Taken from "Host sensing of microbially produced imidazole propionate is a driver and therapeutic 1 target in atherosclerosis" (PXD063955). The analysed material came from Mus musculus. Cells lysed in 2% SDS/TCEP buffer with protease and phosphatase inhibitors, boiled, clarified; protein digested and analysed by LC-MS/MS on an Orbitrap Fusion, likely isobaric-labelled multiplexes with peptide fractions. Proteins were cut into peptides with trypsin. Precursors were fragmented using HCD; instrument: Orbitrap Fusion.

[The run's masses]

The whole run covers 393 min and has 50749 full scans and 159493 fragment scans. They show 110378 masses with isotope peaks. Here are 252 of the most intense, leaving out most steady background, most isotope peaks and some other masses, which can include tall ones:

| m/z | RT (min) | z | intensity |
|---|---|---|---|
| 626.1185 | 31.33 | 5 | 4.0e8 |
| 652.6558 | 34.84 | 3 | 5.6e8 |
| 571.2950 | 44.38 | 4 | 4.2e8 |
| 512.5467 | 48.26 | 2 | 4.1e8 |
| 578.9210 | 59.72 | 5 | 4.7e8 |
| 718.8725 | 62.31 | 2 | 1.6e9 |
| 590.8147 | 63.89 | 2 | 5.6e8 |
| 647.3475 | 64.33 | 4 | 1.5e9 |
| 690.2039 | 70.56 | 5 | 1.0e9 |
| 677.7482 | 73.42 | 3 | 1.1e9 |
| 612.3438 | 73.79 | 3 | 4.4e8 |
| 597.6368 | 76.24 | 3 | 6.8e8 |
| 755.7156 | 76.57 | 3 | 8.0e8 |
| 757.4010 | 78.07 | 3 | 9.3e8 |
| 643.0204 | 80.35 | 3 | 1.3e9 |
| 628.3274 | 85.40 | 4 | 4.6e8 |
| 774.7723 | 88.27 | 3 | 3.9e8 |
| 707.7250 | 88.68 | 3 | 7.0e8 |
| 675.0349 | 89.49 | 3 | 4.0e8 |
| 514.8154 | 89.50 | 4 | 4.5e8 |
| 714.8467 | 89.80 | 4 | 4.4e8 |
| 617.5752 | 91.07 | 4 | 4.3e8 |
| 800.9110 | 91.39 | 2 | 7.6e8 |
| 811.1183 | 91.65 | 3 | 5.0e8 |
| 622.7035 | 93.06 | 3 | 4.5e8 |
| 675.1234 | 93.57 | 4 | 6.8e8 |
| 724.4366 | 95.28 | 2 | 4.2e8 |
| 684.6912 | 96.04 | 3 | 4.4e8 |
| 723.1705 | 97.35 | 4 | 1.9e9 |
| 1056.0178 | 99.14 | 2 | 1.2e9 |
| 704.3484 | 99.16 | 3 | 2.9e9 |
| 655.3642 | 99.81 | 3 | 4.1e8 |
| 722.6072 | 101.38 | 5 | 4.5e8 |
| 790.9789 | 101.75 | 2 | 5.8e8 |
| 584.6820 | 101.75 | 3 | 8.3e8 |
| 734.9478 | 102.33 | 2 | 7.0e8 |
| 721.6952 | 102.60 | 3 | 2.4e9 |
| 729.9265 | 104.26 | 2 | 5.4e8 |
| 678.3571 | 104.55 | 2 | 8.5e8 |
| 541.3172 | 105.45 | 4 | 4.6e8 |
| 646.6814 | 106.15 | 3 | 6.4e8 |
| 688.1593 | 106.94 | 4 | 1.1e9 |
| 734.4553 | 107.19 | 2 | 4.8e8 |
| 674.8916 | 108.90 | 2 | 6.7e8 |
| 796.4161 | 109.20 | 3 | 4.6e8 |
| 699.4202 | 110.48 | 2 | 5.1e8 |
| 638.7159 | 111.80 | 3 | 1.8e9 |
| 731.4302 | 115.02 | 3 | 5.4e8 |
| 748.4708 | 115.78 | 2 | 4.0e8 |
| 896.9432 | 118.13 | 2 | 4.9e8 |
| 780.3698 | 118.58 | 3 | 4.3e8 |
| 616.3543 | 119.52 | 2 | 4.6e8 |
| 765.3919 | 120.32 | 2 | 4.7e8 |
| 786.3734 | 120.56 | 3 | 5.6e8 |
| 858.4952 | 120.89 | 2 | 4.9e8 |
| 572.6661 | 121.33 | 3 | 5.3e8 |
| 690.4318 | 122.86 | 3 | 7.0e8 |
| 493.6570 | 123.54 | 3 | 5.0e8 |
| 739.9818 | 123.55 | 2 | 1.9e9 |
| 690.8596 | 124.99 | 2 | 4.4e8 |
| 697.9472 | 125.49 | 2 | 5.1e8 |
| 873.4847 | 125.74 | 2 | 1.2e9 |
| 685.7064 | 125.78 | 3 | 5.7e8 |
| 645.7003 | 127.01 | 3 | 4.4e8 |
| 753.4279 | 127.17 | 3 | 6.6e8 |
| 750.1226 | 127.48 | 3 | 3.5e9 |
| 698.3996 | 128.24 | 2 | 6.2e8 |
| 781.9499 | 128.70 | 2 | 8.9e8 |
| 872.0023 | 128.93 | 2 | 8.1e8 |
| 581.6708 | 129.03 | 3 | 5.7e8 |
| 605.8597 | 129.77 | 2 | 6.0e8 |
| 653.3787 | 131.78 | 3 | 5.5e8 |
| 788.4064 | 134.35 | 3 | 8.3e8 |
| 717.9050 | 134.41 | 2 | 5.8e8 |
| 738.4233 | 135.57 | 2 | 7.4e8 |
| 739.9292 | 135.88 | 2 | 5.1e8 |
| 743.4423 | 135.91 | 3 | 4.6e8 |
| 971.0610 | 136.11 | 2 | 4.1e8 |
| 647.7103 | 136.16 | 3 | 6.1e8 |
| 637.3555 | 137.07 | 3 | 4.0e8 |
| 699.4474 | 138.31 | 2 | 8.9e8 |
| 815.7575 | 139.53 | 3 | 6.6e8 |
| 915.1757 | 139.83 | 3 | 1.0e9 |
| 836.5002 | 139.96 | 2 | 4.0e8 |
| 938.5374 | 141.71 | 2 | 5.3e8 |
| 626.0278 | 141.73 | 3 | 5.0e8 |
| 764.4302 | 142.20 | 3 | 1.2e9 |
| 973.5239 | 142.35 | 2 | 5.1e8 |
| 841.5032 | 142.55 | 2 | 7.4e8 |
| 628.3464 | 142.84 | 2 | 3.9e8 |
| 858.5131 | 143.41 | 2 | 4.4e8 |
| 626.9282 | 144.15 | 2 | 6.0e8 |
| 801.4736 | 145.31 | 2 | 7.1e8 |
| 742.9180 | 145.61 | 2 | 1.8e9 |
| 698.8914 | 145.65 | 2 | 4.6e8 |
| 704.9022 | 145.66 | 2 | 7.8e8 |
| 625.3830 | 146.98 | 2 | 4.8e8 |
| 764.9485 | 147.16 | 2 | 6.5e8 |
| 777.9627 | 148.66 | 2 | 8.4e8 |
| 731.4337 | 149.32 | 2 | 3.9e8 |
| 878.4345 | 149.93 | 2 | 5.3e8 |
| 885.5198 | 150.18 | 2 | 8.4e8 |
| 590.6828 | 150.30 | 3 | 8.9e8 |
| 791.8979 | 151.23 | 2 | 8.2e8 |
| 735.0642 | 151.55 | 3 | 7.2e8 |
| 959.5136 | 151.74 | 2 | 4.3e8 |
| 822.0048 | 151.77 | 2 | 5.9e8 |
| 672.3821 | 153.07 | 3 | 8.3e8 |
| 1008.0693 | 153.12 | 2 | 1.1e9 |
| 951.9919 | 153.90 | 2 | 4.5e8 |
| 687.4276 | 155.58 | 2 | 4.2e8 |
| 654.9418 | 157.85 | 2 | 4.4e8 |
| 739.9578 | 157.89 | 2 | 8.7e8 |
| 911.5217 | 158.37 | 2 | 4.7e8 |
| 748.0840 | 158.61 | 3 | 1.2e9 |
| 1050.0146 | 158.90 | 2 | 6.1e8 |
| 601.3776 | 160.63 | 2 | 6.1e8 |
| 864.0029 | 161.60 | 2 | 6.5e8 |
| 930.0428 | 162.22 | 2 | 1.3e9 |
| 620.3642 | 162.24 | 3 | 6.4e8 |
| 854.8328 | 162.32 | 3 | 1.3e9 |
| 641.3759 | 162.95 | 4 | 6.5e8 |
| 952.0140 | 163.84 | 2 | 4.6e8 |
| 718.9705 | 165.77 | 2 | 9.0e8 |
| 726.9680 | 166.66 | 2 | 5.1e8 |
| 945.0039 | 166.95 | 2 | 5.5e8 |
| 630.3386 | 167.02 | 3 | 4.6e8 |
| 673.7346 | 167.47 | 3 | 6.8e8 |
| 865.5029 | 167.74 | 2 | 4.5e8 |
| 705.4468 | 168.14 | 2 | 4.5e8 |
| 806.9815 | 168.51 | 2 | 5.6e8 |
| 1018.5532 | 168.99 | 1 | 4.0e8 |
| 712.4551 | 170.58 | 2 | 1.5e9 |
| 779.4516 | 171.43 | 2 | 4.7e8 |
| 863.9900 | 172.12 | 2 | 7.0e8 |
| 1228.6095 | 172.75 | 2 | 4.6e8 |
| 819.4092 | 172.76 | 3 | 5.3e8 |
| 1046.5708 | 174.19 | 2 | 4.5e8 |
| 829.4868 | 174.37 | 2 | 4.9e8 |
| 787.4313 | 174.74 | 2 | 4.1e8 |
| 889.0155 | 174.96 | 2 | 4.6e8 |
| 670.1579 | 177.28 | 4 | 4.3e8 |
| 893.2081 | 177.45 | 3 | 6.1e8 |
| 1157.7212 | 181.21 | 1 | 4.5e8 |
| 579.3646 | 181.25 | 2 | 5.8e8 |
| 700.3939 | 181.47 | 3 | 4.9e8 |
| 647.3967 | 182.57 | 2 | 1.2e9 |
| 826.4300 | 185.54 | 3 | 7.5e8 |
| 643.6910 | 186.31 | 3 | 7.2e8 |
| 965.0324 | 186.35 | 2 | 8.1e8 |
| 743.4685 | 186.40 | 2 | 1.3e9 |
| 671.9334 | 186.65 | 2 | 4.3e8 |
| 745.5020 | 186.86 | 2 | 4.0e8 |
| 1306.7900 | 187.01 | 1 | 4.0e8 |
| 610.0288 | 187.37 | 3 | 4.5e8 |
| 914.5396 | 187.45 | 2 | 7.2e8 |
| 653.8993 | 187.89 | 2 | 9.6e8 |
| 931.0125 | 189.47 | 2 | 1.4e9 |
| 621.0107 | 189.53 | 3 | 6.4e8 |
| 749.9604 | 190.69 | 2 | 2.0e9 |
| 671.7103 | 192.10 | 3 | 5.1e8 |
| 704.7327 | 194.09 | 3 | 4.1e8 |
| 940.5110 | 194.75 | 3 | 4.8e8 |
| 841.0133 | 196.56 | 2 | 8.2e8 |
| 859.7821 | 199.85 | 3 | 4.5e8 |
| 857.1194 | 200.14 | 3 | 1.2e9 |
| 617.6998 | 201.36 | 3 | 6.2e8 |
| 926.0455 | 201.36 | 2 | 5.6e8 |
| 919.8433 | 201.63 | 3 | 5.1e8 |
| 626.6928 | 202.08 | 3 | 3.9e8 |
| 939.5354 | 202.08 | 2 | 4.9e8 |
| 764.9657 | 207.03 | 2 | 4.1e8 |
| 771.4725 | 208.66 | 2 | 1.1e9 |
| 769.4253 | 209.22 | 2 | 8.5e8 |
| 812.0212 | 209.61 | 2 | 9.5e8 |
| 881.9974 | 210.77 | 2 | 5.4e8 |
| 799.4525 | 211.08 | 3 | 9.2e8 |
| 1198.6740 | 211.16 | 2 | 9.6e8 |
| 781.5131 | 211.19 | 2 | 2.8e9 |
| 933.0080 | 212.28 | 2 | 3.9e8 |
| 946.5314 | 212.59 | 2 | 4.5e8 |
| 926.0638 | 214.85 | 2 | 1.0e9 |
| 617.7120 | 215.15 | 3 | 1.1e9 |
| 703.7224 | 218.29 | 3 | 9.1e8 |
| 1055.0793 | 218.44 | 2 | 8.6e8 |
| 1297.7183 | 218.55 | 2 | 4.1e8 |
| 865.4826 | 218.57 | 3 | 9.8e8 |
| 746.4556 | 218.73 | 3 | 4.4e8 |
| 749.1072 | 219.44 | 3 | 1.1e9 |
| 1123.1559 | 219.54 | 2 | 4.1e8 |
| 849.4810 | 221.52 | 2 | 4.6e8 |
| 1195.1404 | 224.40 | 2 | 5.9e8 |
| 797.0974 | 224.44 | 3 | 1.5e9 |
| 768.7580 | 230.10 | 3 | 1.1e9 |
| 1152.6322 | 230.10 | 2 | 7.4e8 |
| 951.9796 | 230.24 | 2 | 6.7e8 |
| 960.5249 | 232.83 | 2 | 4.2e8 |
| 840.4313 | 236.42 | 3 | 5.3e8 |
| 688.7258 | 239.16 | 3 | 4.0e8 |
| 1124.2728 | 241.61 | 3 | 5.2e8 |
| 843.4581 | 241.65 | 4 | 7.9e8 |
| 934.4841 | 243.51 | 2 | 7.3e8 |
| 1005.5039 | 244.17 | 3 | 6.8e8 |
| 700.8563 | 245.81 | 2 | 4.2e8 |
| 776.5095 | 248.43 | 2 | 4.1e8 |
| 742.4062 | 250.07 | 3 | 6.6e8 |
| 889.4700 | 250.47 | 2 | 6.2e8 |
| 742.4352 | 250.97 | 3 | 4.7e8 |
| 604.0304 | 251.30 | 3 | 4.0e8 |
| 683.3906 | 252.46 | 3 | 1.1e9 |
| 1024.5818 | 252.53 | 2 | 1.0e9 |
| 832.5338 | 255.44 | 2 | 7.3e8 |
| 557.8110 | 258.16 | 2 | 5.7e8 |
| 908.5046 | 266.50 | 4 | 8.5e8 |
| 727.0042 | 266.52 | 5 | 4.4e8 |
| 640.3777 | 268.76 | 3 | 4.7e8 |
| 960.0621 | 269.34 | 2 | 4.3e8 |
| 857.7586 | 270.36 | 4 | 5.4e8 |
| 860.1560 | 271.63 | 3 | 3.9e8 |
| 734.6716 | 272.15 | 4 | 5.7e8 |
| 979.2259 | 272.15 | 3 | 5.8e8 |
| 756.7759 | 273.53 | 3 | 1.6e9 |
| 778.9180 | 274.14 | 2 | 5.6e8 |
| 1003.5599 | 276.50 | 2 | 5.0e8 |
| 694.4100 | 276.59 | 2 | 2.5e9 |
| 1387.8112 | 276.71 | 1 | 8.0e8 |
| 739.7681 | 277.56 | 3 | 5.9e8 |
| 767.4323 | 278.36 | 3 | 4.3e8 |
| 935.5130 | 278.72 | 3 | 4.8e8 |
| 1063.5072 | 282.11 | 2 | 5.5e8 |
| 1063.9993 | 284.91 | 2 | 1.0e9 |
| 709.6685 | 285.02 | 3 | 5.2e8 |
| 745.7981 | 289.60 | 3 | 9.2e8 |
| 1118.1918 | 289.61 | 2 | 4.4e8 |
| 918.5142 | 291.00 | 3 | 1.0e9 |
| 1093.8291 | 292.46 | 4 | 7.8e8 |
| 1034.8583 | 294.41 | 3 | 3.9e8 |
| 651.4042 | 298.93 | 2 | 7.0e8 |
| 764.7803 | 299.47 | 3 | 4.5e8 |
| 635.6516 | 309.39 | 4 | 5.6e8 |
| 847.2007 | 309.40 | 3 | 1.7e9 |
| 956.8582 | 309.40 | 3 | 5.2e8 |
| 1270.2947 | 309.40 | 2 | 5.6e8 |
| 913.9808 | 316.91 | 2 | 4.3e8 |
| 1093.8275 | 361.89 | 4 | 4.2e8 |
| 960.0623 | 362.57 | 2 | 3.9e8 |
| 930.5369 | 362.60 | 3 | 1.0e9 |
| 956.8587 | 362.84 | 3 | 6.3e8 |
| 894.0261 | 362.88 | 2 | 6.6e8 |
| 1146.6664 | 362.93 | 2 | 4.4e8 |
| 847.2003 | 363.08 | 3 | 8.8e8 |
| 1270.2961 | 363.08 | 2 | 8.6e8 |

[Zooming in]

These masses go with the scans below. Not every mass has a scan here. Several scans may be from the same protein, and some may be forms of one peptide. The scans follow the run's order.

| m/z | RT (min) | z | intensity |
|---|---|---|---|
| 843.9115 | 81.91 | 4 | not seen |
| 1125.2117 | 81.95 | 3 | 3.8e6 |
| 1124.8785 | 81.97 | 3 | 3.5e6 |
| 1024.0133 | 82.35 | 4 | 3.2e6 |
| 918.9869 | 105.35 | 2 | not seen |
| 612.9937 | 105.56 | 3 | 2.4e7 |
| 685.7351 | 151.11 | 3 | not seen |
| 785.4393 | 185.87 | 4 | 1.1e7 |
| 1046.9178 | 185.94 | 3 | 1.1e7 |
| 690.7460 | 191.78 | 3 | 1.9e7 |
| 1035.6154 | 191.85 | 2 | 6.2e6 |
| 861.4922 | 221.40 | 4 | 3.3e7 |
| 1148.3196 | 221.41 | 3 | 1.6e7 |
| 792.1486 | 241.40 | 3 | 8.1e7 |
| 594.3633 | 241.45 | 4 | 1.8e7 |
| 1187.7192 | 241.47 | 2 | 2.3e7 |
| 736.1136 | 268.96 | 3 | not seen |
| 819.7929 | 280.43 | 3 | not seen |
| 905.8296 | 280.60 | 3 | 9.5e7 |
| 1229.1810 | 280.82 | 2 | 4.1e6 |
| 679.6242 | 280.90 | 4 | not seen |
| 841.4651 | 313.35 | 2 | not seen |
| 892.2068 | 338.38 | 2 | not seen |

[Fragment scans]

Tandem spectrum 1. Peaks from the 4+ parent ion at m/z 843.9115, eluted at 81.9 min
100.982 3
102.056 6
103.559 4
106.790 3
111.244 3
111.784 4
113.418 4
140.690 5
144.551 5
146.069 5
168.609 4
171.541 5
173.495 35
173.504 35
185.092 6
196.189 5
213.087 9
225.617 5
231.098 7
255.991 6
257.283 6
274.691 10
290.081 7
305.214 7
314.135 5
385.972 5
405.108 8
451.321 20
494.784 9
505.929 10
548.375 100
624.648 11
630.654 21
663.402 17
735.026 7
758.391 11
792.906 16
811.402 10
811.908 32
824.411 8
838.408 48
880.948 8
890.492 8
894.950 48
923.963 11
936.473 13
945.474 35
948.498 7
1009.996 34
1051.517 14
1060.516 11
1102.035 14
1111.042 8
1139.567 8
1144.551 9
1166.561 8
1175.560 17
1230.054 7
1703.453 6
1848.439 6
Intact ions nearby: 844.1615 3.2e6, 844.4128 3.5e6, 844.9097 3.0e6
First choice: [+304.2071]-ELENRPQENTC[+57.0215]ITETTEAC[+57.0215]EDPK[+304.2071]
Est. probability: 99%
Other contenders: none found
Source protein: DnaJ homolog subfamily C member 21 (Dnajc21, E9Q8D0)
Ions assigned: 548.375 y(2); 838.408 b(11)++; 894.950 b(12)++; 945.474 b(13)++; 1009.996 b(14)++; 451.321 y(1); 663.402 y(3); 1175.560 b(17)++; 1051.517 b(15)-H2O++; 1102.035 b(16)-H2O++; 936.473 b(13)-H2O++; 758.391 b(10)++; 1060.516 b(15)++; 274.691 y(2)++; 213.087 int. DP; 1166.561 b(17)-H2O++; 405.108 int. C[+57.0215]ED; 1111.042 b(16)++; 231.098 int. TE; 305.214 cleaved tag; 290.081 int. C[+57.0215]E; 102.056 imm. E; 185.092 int. DP-CO

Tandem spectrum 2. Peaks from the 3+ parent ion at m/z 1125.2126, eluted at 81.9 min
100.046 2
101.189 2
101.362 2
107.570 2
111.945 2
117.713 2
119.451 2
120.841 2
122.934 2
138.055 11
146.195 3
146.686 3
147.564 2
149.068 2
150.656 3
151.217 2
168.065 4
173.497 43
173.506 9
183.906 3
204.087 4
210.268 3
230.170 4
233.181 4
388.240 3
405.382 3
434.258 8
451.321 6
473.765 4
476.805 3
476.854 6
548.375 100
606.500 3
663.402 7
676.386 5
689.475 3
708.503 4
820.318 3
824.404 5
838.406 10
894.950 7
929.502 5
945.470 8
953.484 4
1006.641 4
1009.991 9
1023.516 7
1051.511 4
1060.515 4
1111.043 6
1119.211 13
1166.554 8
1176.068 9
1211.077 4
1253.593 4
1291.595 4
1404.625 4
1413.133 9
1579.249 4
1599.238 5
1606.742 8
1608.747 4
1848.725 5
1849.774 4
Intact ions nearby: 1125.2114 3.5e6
First choice: [+304.2071]-ELENRPQENTC[+57.0215]ITETTEAC[+57.0215]EDPK[+304.2071] as its M+1 isotope
Est. probability: 99%
Other contenders: none found
Source protein: DnaJ homolog subfamily C member 21 (Dnajc21, E9Q8D0)
Ions assigned: 548.375 y(2); 1119.211 precursor-NH3+++; 838.406 b(11)++; 1413.133 b(21)++; 1009.991 b(14)++; 1166.554 b(17)-H2O++; 434.258 b(1); 945.470 b(13)++; 1023.516 y(6); 663.402 y(3); 894.950 b(12)++; 1111.043 b(16)++; 451.321 y(1); 929.502 b(5)-NH3; 676.386 b(3); 1060.515 b(15)++; 473.765 b(5)++; 1404.625 b(21)-NH3++; 1051.511 b(15)-H2O++; 1211.077 b(18)++; 1253.593 y(8)

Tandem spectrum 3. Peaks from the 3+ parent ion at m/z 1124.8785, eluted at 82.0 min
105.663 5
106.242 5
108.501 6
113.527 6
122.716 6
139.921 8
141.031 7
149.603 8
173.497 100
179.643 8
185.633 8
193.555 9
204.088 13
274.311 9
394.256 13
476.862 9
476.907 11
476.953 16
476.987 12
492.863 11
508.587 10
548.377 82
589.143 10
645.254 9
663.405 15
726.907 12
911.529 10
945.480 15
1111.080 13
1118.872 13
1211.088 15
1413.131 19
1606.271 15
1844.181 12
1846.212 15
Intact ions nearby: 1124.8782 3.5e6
Same neutral mass as scan 1, at another charge and at about the same time. Recurring here: scan 1's b(13)++, y(2) and y(3).
First choice: [+304.2071]-ELENRPQENTC[+57.0215]ITETTEAC[+57.0215]EDPK[+304.2071]
Est. probability: 60%
Other contenders: none of these, probability 40%
Source protein: DnaJ homolog subfamily C member 21 (Dnajc21, E9Q8D0), if the peptide is right
Ions assigned: 548.377 y(2); 1413.131 b(21)++; 945.480 b(13)++; 1211.088 b(18)++; 663.405 y(3)

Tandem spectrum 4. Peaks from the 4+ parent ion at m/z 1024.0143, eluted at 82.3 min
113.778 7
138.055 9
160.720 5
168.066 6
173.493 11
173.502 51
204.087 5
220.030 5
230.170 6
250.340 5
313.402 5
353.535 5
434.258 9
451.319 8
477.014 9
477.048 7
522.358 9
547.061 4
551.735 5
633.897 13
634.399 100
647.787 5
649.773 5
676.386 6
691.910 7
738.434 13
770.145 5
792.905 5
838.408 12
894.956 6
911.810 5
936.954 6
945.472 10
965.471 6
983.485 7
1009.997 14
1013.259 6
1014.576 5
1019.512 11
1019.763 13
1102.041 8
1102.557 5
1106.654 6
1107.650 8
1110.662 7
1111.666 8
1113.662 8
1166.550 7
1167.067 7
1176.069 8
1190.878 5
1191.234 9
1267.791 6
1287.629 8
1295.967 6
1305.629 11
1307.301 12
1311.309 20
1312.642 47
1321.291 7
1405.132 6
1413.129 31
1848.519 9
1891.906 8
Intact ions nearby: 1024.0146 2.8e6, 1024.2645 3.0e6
First choice: [+304.2071]-ELENRPQENTC[+57.0215]ITETTEAC[+57.0215]EDPK[+304.2071]SEAK[+304.2071] as its M+1 isotope
Est. probability: 90%
Other contenders: none found
Source protein: DnaJ homolog subfamily C member 21 (Dnajc21, E9Q8D0)
Ions assigned: 634.399 y(6)++; 1413.129 b(21)++; 1009.997 b(14)++; 738.434 y(4); 1019.763 precursor-NH3++++ M+1; 838.408 b(11)++; 1019.512 precursor-NH3++++; 945.472 b(13)++; 522.358 y(2); 434.258 b(1); 451.319 y(1); 1166.550 b(17)-H2O++; 691.910 y(7)++; 894.956 b(12)++; 676.386 b(3); 936.954 b(13)-NH3++; 1267.791 y(6)

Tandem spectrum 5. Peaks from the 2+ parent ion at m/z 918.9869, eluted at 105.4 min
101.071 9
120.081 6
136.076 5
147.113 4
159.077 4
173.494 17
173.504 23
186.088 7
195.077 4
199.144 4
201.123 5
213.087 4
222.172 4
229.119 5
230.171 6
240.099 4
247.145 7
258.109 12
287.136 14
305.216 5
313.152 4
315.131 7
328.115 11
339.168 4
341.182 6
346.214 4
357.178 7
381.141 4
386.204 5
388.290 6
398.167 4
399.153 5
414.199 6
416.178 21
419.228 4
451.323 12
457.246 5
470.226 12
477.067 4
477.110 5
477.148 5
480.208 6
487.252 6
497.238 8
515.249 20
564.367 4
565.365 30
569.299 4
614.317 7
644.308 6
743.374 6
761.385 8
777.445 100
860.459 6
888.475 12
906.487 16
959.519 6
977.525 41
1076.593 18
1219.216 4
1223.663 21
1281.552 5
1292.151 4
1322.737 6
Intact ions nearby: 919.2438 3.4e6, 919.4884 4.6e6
First choice: TGQEVVFVAEPDNK[+304.2071]
Est. probability: 99%
Other contenders: none found
Source protein: Dolichyl-diphosphooligosaccharide--protein glycosyltransferase subunit 2 (Rpn2, Q9DBG6)
Ions assigned: 777.445 y(4); 977.525 y(6); 565.365 y(2); 1223.663 y(8); 416.178 b(4); 515.249 b(5); 1076.593 y(7); 906.487 y(5); 287.136 b(3); 888.475 y(5)-H2O; 451.323 y(1); 258.109 int. QE; 101.071 imm. Q; 497.238 b(5)-H2O; 761.385 b(7); 357.178 int. QEV; 247.145 int. VF; 614.317 b(6); 186.088 int. GQ; 315.131 int. GQE; 1322.737 y(9); 860.459 b(8); 120.081 imm. F; 414.199 int. GQEV; 487.252 a(5); 743.374 b(7)-H2O; 959.519 y(6)-H2O; 305.216 cleaved tag; 229.119 int. EV; 201.123 int. EV-CO; 399.153 b(4)-NH3; 339.168 int. QEV-H2O; 159.077 b(2); 346.214 int. VVF; 398.167 b(4)-H2O; 240.099 int. QE-H2O; 213.087 int. PD; 199.144 int. VV

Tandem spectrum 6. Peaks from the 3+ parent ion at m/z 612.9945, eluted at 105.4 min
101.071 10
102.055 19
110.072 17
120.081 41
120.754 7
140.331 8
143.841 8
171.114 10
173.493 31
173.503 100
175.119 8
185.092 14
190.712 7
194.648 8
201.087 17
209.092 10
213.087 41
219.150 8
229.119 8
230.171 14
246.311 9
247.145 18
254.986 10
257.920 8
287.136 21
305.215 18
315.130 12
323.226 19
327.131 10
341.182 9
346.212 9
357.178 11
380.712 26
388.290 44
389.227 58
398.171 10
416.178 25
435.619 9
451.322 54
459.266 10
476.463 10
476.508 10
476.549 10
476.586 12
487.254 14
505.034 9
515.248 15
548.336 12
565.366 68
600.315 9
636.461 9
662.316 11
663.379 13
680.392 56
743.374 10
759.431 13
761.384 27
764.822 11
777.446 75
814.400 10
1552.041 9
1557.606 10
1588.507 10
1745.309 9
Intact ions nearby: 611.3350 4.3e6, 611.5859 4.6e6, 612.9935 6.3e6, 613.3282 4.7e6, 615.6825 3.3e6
The same neutral mass as scan 5, in a different charge state and at about the same time. Recurring here: that scan's b(3), b(4), b(5), b(7), y(1), y(2) and y(4).
First choice: TGQEVVFVAEPDNK[+304.2071]
Est. probability: 99%
Other contenders: none found
Source protein: Dolichyl-diphosphooligosaccharide--protein glycosyltransferase subunit 2 (Rpn2, Q9DBG6)
Ions assigned: 777.446 y(4); 565.366 y(2); 389.227 y(4)++; 680.392 y(3); 451.322 y(1); 213.087 int. PD; 120.081 imm. F; 761.384 b(7); 380.712 y(4)-NH3++; 416.178 b(4); 287.136 b(3); 102.055 imm. E; 305.215 cleaved tag; 247.145 int. VF; 201.087 int. AE; 515.248 b(5); 487.254 a(5); 185.092 int. PD-CO; 759.431 y(4)-H2O; 548.336 y(2)-NH3; 315.130 int. GQE; 357.178 int. QEV; 743.374 b(7)-H2O; 171.114 int. VA; 327.131 int. PDN; 398.171 b(4)-H2O; 101.071 imm. Q; 346.212 int. VVF; 219.150 int. VF-CO; 229.119 int. EV

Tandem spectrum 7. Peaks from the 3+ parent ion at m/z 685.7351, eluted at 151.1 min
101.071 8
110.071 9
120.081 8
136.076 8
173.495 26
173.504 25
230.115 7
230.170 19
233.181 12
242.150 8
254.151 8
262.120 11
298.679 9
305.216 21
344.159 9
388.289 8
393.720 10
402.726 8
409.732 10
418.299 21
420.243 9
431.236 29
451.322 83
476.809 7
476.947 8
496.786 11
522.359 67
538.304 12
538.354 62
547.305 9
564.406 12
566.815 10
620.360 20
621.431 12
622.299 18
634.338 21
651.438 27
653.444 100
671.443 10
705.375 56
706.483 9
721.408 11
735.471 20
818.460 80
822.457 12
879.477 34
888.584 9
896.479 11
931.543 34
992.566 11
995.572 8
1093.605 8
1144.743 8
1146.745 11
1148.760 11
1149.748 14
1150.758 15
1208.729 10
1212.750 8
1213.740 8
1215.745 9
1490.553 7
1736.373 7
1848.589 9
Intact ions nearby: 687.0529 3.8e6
First choice: [+304.2071]-DTVTTGLTGAVNVAK[+304.2071]
Est. probability: 99%
Other contenders: none found
Source protein: Perilipin-4 (Plin4, O88492)
Ions assigned: 451.322 y(1); 522.359 y(2); 879.477 b(6); 305.216 cleaved tag; 735.471 y(4); 620.360 b(3); 621.431 y(3); 822.457 b(5); 992.566 b(7); 721.408 b(4); 420.243 b(1); 1215.745 y(10)-H2O; 1093.605 b(8); 230.115 int. TGA
Probable second peptide in the scan: [+304.2071]-EAEALIQSEQLSK[+304.2071]/3 at m/z 685.39, with 538.354 y(2); 634.338 b(3); 651.438 y(3); 705.375 b(4); 818.460 b(5); 931.543 b(6); 995.572 y(6)

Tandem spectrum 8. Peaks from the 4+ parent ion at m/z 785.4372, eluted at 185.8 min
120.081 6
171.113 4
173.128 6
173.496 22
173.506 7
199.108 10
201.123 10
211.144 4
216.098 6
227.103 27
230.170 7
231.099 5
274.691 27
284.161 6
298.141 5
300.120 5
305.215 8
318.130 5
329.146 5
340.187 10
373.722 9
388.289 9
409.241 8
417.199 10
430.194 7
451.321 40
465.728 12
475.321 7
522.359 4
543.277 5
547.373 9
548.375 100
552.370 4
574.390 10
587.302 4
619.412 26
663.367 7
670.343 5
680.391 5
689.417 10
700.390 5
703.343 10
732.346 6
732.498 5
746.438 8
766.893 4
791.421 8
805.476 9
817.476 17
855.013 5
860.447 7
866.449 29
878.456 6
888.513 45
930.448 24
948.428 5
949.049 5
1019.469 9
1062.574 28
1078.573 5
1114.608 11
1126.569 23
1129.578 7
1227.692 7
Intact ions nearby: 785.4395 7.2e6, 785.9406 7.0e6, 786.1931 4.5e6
First choice: ISTEVGITNVDLSTVDK[+304.2071]DQSIAPK[+304.2071]
Est. probability: 90%
Other contenders: none found
Source protein: Dolichyl-diphosphooligosaccharide--protein glycosyltransferase subunit 2 (Rpn2, Q9DBG6)
Ions assigned: 548.375 y(2); 451.321 y(1); 274.691 y(2)++; 619.412 y(3); 201.123 b(2); 417.199 int. STEV; 805.476 y(9)++; 305.215 cleaved tag; 791.421 int. DK[+304.2071]DQ; 430.194 int. TNVD; 663.367 int. DK[+304.2071]D; 1129.578 b(11); 173.128 a(2); 284.161 b(3)-H2O; 300.120 int. STE-H2O; 318.130 int. STE; 329.146 int. NVD; 732.498 y(4); 855.013 y(10)++; 949.049 y(12)++; 700.390 b(7); 587.302 b(6)

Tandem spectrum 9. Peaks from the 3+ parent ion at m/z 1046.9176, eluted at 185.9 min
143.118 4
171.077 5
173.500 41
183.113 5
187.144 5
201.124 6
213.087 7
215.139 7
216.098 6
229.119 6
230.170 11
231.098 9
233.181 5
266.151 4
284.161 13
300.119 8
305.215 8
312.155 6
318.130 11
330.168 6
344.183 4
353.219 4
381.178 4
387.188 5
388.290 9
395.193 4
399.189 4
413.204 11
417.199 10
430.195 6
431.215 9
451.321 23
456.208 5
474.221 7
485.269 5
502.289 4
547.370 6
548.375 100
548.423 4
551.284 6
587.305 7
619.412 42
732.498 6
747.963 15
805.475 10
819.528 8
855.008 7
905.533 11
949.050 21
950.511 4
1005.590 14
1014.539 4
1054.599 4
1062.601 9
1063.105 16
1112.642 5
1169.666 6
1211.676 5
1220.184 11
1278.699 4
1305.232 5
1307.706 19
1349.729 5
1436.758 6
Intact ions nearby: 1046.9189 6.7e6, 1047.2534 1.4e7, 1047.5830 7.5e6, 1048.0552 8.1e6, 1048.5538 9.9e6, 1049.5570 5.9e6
The same neutral mass as scan 8, in a different charge state and at about the same time. Recurring here: that scan's b(6), y(1), y(2), y(3), y(4), y(9)++, y(10)++ and y(12)++.
First choice: ISTEVGITNVDLSTVDK[+304.2071]DQSIAPK[+304.2071]
Est. probability: 99%
Other contenders: none found
Source protein: Dolichyl-diphosphooligosaccharide--protein glycosyltransferase subunit 2 (Rpn2, Q9DBG6)
Ions assigned: 548.375 y(2); 619.412 y(3); 451.321 y(1); 949.050 y(12)++; 1063.105 y(14)++; 747.963 y(8)++; 1005.590 y(13)++; 284.161 b(3)-H2O; 413.204 b(4)-H2O; 1220.184 y(17)++; 318.130 int. STE; 905.533 y(11)++; 417.199 int. STEV; 805.475 y(9)++; 231.098 int. TE; 431.215 b(4); 300.119 int. STE-H2O; 305.215 cleaved tag; 819.528 y(5); 587.305 b(6); 215.139 int. IT; 213.087 int. TE-H2O; 855.008 y(10)++; 330.168 int. TEV; 1169.666 y(16)++; 201.124 b(2); 216.098 int. TN; 430.195 int. TNVD; 732.498 y(4); 229.119 int. EV; 312.155 int. TEV-H2O; 187.144 int. IT-CO; 1112.642 y(15)++; 1305.232 y(19)++; 387.188 int. TEVG; 1211.676 y(17)-NH3++; 183.113 b(2)-H2O; 1054.599 y(14)-NH3++; 1014.539 b(10)

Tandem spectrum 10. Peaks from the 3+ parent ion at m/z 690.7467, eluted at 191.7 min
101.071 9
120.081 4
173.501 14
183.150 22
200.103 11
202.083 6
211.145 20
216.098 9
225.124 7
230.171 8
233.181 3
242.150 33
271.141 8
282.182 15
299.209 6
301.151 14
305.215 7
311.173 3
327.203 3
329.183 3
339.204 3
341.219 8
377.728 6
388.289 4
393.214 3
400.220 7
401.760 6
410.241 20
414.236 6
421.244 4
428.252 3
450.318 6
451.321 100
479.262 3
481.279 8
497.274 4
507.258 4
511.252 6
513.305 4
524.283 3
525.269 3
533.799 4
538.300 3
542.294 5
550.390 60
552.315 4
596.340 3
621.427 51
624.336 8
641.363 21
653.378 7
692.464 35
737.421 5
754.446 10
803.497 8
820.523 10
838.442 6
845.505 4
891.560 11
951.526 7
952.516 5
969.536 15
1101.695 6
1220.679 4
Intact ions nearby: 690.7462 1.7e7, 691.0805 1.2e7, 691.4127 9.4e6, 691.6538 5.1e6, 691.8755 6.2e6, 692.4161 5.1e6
First choice: LQVSNVLSQPLAQAAVK[+304.2071]
Est. probability: 99%
Other contenders: none found
Source protein: Dolichyl-diphosphooligosaccharide--protein glycosyltransferase subunit 2 (Rpn2, Q9DBG6)
Ions assigned: 451.321 y(1); 550.390 y(2); 621.427 y(3); 692.464 y(4); 242.150 b(2); 183.150 int. PL-CO; 641.363 b(6); 211.145 int. PL; 410.241 b(4)-H2O; 282.182 int. PLA; 969.536 b(9); 301.151 int. VSN; 891.560 y(6); 200.103 int. AQ; 820.523 y(5); 754.446 b(7); 101.071 imm. Q; 216.098 int. SQ; 624.336 b(6)-NH3; 271.141 int. AQA; 481.279 int. PLAQA; 803.497 y(5)-NH3; 341.219 b(3); 225.124 b(2)-NH3; 400.220 int. VSNV; 951.526 b(9)-H2O; 305.215 cleaved tag; 414.236 int. SNVL; 202.083 int. SN; 1101.695 y(8); 737.421 b(7)-NH3; 542.294 b(5); 952.516 b(9)-NH3; 552.315 int. PLAQAA; 525.269 b(5)-NH3; 339.204 int. QPL; 524.283 b(5)-H2O; 311.173 int. LSQ-H2O; 428.252 b(4); 329.183 int. LSQ; 327.203 int. NVL

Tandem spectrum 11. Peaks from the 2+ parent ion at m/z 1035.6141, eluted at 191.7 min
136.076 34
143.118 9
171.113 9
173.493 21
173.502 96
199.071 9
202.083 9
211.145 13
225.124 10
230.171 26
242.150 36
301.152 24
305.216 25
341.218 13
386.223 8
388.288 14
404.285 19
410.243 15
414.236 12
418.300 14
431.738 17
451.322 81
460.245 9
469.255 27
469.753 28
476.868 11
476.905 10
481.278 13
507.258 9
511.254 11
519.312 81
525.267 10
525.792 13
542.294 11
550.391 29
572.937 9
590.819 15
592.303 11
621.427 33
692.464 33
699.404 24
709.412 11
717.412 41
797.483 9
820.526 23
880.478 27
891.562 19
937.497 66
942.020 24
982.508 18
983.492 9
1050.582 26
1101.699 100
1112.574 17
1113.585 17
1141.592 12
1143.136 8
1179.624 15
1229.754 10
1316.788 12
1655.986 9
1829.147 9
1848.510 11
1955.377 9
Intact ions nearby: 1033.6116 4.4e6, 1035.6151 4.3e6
Same neutral mass as scan 10, at another charge and at about the same time. The peaks in common include scan 10's b(5), y(1), y(2), y(3), y(4), y(5), y(6) and y(8).
First choice: LQVSNVLSQPLAQAAVK[+304.2071]
Est. probability: 99%
Other contenders: none found
Source protein: Dolichyl-diphosphooligosaccharide--protein glycosyltransferase subunit 2 (Rpn2, Q9DBG6)
Ions assigned: 1101.699 y(8); 451.322 y(1); 242.150 b(2); 692.464 y(4); 621.427 y(3); 550.391 y(2); 305.216 cleaved tag; 301.152 int. VSN; 820.526 y(5); 891.562 y(6); 410.243 b(4)-H2O; 341.218 b(3); 481.278 int. PLAQA; 1316.788 y(10); 414.236 int. SNVL; 542.294 b(5); 525.267 b(5)-NH3; 1229.754 y(9); 225.124 b(2)-NH3

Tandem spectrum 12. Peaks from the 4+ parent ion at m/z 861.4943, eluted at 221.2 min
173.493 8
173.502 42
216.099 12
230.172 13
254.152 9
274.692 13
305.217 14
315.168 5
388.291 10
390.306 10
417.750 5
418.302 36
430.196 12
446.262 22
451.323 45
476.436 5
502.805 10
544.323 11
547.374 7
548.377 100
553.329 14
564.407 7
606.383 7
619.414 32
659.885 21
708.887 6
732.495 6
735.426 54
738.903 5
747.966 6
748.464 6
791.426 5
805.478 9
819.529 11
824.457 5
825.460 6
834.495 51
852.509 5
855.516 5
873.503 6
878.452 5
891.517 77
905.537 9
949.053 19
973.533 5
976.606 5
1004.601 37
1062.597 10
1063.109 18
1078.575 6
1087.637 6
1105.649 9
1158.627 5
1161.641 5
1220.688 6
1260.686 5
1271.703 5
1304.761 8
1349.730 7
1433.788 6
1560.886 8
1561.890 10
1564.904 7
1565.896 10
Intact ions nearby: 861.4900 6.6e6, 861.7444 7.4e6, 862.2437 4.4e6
Compared with scan 9, the neutral mass is about 304.22 Da heavier. The peaks in common include scan 9's y(3), y(4), y(5), y(8)++, y(9)++, y(11)++, y(12)++ and y(14)++. Shifted by that mass: that scan's b(4) to 735.426, b(6) to 891.517.
First choice: [+304.2071]-ISTEVGITNVDLSTVDK[+304.2071]DQSIAPK[+304.2071]
Est. probability: 99%
Other contenders: none found
Source protein: Dolichyl-diphosphooligosaccharide--protein glycosyltransferase subunit 2 (Rpn2, Q9DBG6)
Ions assigned: 548.377 y(2); 891.517 b(6); 735.426 b(4); 834.495 b(5); 451.323 y(1); 1004.601 b(7); 418.302 b(1); 619.414 y(3); 949.053 y(12)++; 1063.109 y(14)++; 305.217 cleaved tag; 274.692 y(2)++; 216.099 int. TN; 430.196 int. TNVD; 819.529 y(5); 390.306 a(1); 805.478 y(9)++; 1105.649 b(8); 905.537 y(11)++; 606.383 b(3); 873.503 b(6)-H2O; 1433.788 b(11); 748.464 y(8)++ M+1; 732.495 y(4); 747.966 y(8)++; 1087.637 b(8)-H2O; 791.426 int. DK[+304.2071]DQ; 315.168 int. TNV; 976.606 a(7)

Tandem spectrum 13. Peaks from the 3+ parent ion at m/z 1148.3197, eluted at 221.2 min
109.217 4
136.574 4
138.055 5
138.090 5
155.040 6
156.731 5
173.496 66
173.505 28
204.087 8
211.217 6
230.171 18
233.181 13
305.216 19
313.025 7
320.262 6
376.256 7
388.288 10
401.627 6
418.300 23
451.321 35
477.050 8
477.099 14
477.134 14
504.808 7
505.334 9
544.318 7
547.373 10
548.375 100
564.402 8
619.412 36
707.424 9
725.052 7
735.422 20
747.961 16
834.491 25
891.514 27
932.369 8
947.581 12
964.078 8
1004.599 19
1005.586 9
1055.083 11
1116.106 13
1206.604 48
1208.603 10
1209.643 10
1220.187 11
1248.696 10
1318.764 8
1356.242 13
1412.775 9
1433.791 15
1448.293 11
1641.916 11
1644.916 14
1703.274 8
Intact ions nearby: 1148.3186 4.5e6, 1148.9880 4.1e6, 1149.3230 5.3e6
Same neutral mass as scan 12, at another charge and at about the same time. Shared peaks include scan 12's b(5), b(6), b(7), b(11), y(1), y(2), y(3) and y(8)++.
First choice: [+304.2071]-ISTEVGITNVDLSTVDK[+304.2071]DQSIAPK[+304.2071]
Est. probability: 99%
Other contenders: none found
Source protein: Dolichyl-diphosphooligosaccharide--protein glycosyltransferase subunit 2 (Rpn2, Q9DBG6)
Ions assigned: 548.375 y(2); 619.412 y(3); 451.321 y(1); 891.514 b(6); 834.491 b(5); 418.300 b(1); 735.422 b(4); 305.216 cleaved tag; 1004.599 b(7); 747.961 y(8)++; 1433.791 b(11); 1356.242 b(20)++; 947.581 y(6); 1220.187 y(17)++; 1448.293 b(22)++; 1248.696 b(18)++; 707.424 a(4); 1412.775 b(21)++; 1005.586 y(13)++; 505.334 b(2); 1318.764 b(10)

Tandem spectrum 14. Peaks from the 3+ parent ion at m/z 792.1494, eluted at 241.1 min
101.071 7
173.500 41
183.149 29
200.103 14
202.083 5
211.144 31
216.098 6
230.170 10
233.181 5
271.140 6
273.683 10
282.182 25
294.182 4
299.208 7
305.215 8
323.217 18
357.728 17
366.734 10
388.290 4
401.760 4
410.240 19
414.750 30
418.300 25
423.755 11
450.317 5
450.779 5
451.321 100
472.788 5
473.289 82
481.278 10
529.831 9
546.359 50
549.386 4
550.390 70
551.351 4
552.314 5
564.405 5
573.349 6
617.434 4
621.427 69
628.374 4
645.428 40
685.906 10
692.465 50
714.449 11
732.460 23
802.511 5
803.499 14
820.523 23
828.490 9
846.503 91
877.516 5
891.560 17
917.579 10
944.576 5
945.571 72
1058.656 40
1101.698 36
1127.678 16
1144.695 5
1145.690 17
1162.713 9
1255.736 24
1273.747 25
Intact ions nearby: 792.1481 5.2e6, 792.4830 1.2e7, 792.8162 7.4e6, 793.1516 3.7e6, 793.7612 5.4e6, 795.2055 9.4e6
Against scan 10, the neutral mass is about 304.21 Da heavier. Recurring here: that scan's y(1), y(2), y(3), y(4), y(5), y(6) and y(8). Moved by the same mass: that scan's b(2) to 546.359, b(3) to 645.428, b(4) to 732.460, b(5) to 846.503, b(6) to 945.571.
First choice: [+304.2071]-LQVSNVLSQPLAQAAVK[+304.2071]
Est. probability: 99%
Other contenders: none found
Source protein: Dolichyl-diphosphooligosaccharide--protein glycosyltransferase subunit 2 (Rpn2, Q9DBG6)
Ions assigned: 451.321 y(1); 846.503 b(5); 945.571 b(6); 550.390 y(2); 621.427 y(3); 546.359 b(2); 692.465 y(4); 1058.656 b(7); 645.428 b(3); 1101.698 y(8); 211.144 int. PL; 183.149 int. PL-CO; 282.182 int. PLA; 418.300 b(1); 1273.747 b(9); 1255.736 b(9)-H2O; 820.523 y(5); 732.460 b(4); 410.240 int. QPLA; 1145.690 b(8); 891.560 y(6); 1127.678 b(8)-H2O; 200.103 int. AQ; 803.499 y(5)-NH3; 714.449 b(4)-H2O; 481.278 int. PLAQA; 917.579 a(6); 828.490 b(5)-H2O; 305.215 cleaved tag; 101.071 imm. Q; 271.140 int. AQA; 216.098 int. SQ; 202.083 int. SN; 552.314 int. PLAQAA; 551.351 y(8)++; 617.434 a(3)

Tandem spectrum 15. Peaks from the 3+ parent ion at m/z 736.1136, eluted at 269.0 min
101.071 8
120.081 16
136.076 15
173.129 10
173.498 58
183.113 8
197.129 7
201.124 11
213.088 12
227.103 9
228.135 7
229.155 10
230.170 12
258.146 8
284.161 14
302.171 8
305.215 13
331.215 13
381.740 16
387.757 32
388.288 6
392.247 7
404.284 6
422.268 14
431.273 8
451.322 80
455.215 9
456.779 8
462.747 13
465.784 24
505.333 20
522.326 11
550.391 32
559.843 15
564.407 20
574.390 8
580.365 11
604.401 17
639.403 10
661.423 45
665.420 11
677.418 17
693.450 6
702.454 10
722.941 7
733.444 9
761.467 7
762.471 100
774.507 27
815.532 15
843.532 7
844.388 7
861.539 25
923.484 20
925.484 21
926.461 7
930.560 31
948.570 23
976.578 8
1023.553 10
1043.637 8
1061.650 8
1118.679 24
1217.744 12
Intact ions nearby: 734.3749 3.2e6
First choice: [+304.2071]-SIVGLSSLGVQVPDVK[+304.2071]
Est. probability: 99%
Other contenders: none found
Source protein: Dolichyl-diphosphooligosaccharide--protein glycosyltransferase subunit 2 (Rpn2, Q9DBG6)
Ions assigned: 762.471 y(4); 451.322 y(1); 661.423 b(4); 550.391 y(2); 930.560 b(7)-H2O; 774.507 b(5); 861.539 b(6); 1118.679 b(9); 948.570 b(7); 505.333 b(2); 604.401 b(3); 381.740 y(4)++; 422.268 y(5)-H2O++; 305.215 cleaved tag; 213.088 int. PD; 1217.744 b(10); 665.420 y(3); 201.124 int. LS; 173.129 int. LS-CO; 101.071 imm. Q; 431.273 y(5)++; 183.113 int. LS-H2O; 1061.650 b(8); 258.146 int. GLS; 1043.637 b(8)-H2O; 392.247 b(1); 843.532 b(6)-H2O; 197.129 int. VP; 228.135 int. VQ

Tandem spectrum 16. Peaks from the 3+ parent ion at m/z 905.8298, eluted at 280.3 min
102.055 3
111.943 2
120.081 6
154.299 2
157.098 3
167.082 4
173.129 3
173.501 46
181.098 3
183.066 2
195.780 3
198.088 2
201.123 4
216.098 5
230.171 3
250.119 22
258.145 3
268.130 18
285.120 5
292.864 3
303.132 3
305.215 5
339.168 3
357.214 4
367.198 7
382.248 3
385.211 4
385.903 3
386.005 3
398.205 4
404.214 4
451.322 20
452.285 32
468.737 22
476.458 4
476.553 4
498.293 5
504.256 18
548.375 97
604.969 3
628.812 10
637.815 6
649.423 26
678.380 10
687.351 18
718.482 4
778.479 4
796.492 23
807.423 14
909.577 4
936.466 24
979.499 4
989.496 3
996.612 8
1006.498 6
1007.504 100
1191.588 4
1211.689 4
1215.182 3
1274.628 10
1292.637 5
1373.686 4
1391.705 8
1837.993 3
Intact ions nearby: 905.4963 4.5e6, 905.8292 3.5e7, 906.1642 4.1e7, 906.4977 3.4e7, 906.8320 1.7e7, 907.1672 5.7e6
First choice: [+304.2071]-FPEEEAPSTVLSQSLFTPK[+304.2071]
Est. probability: 99%
Other contenders: none found
Source protein: Dolichyl-diphosphooligosaccharide--protein glycosyltransferase subunit 2 (Rpn2, Q9DBG6)
Ions assigned: 1007.504 b(6); 548.375 y(2); 452.285 b(1); 649.423 y(3); 936.466 b(5); 796.492 y(4); 451.322 y(1); 807.423 b(4); 678.380 b(3); 1274.628 b(9)-H2O; 1391.705 b(10); 996.612 y(6); 120.081 imm. F; 1292.637 b(9); 285.120 int. SQS-H2O; 305.215 cleaved tag; 498.293 int. PSTVL; 216.098 int. SQ; 1373.686 b(10)-H2O; 778.479 y(4)-H2O; 201.123 int. TV; 385.211 int. PSTV; 909.577 y(5); 1211.689 y(8); 1191.588 b(8); 303.132 int. SQS; 173.129 int. TV-CO; 989.496 b(6)-H2O; 102.055 imm. E; 198.088 int. SQ-H2O

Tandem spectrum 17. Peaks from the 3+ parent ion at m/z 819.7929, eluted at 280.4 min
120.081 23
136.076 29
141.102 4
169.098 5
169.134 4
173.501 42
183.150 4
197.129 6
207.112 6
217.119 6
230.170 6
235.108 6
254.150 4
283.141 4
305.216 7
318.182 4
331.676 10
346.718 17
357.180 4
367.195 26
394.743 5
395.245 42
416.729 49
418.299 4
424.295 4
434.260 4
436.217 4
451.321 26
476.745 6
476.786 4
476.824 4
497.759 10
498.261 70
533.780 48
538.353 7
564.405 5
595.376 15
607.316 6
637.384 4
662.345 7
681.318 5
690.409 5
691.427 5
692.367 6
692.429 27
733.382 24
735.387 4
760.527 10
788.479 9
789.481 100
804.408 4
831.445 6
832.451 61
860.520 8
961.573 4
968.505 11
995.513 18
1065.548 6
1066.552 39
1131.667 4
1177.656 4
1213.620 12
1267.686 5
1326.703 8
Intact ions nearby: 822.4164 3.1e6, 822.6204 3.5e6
First choice: [+304.2071]-ENNAVYAFLGLTAPPGSK[+304.2071]
Est. probability: 99%
Other contenders: none found
Source protein: Adapter Sh3bgrl (Sh3bgrl, Q9JJU8)
Ions assigned: 789.481 y(5); 832.451 b(5); 395.245 y(5)++; 1066.552 b(7); 136.076 imm. Y; 692.429 y(4); 451.321 y(1); 733.382 b(4); 120.081 imm. F; 995.513 b(6); 346.718 y(4)++; 595.376 y(3); 1213.620 b(8); 860.520 y(6); 1326.703 b(9); 538.353 y(2); 305.216 cleaved tag; 662.345 b(3); 207.112 int. YA-CO; 235.108 int. YA; 169.098 int. AP; 318.182 int. FLG; 141.102 int. AP-CO; 961.573 y(7); 1131.667 y(9); 434.260 b(1)

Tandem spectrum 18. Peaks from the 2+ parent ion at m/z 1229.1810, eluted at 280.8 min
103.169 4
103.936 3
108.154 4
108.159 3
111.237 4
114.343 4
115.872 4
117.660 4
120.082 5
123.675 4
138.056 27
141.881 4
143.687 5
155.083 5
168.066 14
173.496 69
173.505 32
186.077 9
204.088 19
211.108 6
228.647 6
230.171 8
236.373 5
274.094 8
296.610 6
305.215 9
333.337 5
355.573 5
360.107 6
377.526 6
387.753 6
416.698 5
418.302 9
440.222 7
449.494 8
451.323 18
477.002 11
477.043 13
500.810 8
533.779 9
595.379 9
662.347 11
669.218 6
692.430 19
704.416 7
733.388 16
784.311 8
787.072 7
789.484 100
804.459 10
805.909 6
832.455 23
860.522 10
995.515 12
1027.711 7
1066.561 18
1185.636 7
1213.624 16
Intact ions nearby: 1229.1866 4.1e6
The same neutral mass as scan 17, at another charge and at about the same time. The peaks in common include that scan's b(6), b(7), b(8), y(1), y(3), y(4), y(5) and y(6).
First choice: [+304.2071]-ENNAVYAFLGLTAPPGSK[+304.2071]
Est. probability: 99%
Other contenders: none found
Source protein: Adapter Sh3bgrl (Sh3bgrl, Q9JJU8)
Ions assigned: 789.484 y(5); 832.455 b(5); 692.430 y(4); 451.323 y(1); 1066.561 b(7); 1213.624 b(8); 733.388 b(4); 995.515 b(6); 662.347 b(3); 804.459 y(13)-H2O++; 860.522 y(6); 305.215 cleaved tag; 595.379 y(3); 1185.636 a(8); 120.082 imm. F

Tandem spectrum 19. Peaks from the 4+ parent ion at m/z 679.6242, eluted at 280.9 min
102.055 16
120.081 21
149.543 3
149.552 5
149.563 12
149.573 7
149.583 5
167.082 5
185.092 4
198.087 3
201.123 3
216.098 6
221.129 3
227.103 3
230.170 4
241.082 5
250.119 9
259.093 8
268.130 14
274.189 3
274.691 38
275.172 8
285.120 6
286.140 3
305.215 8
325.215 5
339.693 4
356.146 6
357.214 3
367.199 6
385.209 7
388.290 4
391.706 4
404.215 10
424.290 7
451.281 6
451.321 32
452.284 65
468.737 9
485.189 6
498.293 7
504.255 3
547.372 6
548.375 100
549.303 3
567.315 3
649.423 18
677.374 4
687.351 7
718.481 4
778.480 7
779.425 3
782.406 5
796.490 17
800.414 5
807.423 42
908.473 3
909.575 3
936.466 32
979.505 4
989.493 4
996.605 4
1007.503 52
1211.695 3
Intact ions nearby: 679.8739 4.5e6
Same neutral mass as scan 16, at another charge. Recurring here: that scan's b(6), y(1), y(2), y(3), y(4), y(5), y(6) and y(8).
First choice: [+304.2071]-FPEEEAPSTVLSQSLFTPK[+304.2071]
Est. probability: 99%
Other contenders: none found
Source protein: Dolichyl-diphosphooligosaccharide--protein glycosyltransferase subunit 2 (Rpn2, Q9DBG6)
Ions assigned: 548.375 y(2); 452.284 b(1); 1007.503 b(6); 807.423 b(4); 274.691 y(2)++; 451.321 y(1); 936.466 b(5); 120.081 imm. F; 649.423 y(3); 796.490 y(4); 102.055 imm. E; 268.130 int. PST-H2O; 259.093 int. EE; 305.215 cleaved tag; 778.480 y(4)-H2O; 385.209 int. PSTV; 498.293 int. PSTVL; 424.290 a(1); 356.146 int. PEE; 485.189 int. PEEE; 216.098 int. SQ; 241.082 int. EE-H2O; 325.215 y(3)++; 167.082 int. PS-H2O; 996.605 y(6); 185.092 int. PS; 979.505 a(6); 989.493 b(6)-H2O; 198.087 int. SQ-H2O; 227.103 int. PE; 201.123 int. TV; 1211.695 y(8); 909.575 y(5); 779.425 a(4); 286.140 int. PST; 908.473 a(5)

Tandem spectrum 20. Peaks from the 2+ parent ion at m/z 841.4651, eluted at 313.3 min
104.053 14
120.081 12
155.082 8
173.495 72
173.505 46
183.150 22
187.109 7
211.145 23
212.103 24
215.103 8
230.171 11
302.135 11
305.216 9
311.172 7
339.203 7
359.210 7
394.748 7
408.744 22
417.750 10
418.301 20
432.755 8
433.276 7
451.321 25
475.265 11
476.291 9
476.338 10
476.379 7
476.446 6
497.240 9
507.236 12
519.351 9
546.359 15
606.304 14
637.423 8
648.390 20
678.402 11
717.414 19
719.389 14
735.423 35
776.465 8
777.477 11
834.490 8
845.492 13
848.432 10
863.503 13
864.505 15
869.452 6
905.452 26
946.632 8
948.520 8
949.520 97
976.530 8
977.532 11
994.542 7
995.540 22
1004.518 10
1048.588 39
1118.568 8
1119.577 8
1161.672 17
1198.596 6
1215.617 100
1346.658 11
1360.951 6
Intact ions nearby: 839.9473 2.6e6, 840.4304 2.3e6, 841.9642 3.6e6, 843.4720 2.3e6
First choice: [+304.2071]-QLMVSMPLLTASS
Est. probability: 90%
Other contenders: none found
Source protein: PIH1 domain-containing protein 1 (Pih1d1, Q9CQJ2)
Ions assigned: 546.359 b(2); 864.505 b(5) M+1; 104.053 imm. M; 863.503 b(5); 845.492 b(5)-H2O; 305.216 cleaved tag; 976.530 b(6)-H2O; 1119.577 y(11)-H2O M+1; 1118.568 y(11)-H2O; 776.465 b(4); 994.542 b(6); 433.276 b(1)

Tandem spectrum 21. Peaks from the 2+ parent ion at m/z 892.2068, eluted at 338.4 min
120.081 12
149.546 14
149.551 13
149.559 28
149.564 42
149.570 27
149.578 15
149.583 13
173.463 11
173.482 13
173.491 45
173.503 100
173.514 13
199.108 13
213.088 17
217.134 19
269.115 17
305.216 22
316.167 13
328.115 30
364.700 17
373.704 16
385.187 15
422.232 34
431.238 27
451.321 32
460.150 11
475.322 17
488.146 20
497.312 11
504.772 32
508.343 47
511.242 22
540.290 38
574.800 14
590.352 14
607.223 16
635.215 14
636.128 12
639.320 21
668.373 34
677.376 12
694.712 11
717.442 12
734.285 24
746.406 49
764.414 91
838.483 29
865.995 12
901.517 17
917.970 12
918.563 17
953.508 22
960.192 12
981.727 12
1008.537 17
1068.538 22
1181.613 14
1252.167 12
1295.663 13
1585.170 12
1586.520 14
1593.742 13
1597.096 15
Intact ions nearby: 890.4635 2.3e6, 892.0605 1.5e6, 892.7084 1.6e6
First choice: unknown

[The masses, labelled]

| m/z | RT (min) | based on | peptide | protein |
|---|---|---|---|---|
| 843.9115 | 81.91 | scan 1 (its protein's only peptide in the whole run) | [+304.2071]-ELENRPQENTC[+57.0215]ITETTEAC[+57.0215]EDPK[+304.2071] | Dnajc21 (rests on one peptide) |
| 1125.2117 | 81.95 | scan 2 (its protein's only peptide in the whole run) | [+304.2071]-ELENRPQENTC[+57.0215]ITETTEAC[+57.0215]EDPK[+304.2071] as its M+1 isotope | Dnajc21 (rests on one peptide) |
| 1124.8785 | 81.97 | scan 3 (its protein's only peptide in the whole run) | [+304.2071]-ELENRPQENTC[+57.0215]ITETTEAC[+57.0215]EDPK[+304.2071] (uncertain) | Dnajc21, if the peptide is right (rests on one peptide) |
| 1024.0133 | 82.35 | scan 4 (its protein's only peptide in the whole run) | [+304.2071]-ELENRPQENTC[+57.0215]ITETTEAC[+57.0215]EDPK[+304.2071]SEAK[+304.2071] as its M+1 isotope | Dnajc21 (rests on one peptide) |
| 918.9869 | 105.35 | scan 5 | TGQEVVFVAEPDNK[+304.2071] | Rpn2 |
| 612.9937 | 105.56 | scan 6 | TGQEVVFVAEPDNK[+304.2071] | Rpn2 |
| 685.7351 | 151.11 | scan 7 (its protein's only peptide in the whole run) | [+304.2071]-DTVTTGLTGAVNVAK[+304.2071] | Plin4 (rests on one peptide) |
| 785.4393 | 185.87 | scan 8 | ISTEVGITNVDLSTVDK[+304.2071]DQSIAPK[+304.2071] | Rpn2 |
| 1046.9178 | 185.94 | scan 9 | ISTEVGITNVDLSTVDK[+304.2071]DQSIAPK[+304.2071] | Rpn2 |
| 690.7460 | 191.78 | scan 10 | LQVSNVLSQPLAQAAVK[+304.2071] | Rpn2 |
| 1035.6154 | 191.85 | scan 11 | LQVSNVLSQPLAQAAVK[+304.2071] | Rpn2 |
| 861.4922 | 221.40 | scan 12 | [+304.2071]-ISTEVGITNVDLSTVDK[+304.2071]DQSIAPK[+304.2071] | Rpn2 |
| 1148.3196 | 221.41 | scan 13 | [+304.2071]-ISTEVGITNVDLSTVDK[+304.2071]DQSIAPK[+304.2071] | Rpn2 |
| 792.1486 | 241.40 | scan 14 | [+304.2071]-LQVSNVLSQPLAQAAVK[+304.2071] | Rpn2 |
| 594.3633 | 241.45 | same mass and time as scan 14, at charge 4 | [+304.2071]-LQVSNVLSQPLAQAAVK[+304.2071] | Rpn2 |
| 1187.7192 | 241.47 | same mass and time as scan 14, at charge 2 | [+304.2071]-LQVSNVLSQPLAQAAVK[+304.2071] | Rpn2 |
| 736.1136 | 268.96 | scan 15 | [+304.2071]-SIVGLSSLGVQVPDVK[+304.2071] | Rpn2 |
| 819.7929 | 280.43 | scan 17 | [+304.2071]-ENNAVYAFLGLTAPPGSK[+304.2071] | Sh3bgrl |
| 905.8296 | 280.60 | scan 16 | [+304.2071]-FPEEEAPSTVLSQSLFTPK[+304.2071] | Rpn2 |
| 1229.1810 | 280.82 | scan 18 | [+304.2071]-ENNAVYAFLGLTAPPGSK[+304.2071] | Sh3bgrl |
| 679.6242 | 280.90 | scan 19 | [+304.2071]-FPEEEAPSTVLSQSLFTPK[+304.2071] | Rpn2 |
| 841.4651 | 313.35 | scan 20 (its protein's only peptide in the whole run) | [+304.2071]-QLMVSMPLLTASS | Pih1d1 (rests on one peptide) |
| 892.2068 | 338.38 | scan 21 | unassigned | - |

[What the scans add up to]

- Scans 1, 2 and 4: 2 peptides of DnaJ homolog subfamily C member 21 (Dnajc21, E9Q8D0). These scans cover residues 426-452 of its 531 residues. Scan 3 may belong here too.
- Scans 5, 6, 8, 9, 10, 11, 12, 13, 14, 15, 16 and 19: 5 peptides of Dolichyl-diphosphooligosaccharide--protein glycosyltransferase subunit 2 (Rpn2, Q9DBG6). These scans cover residues 54-69, 290-306, 369-392, 443-456 and 505-523 of its 631 residues.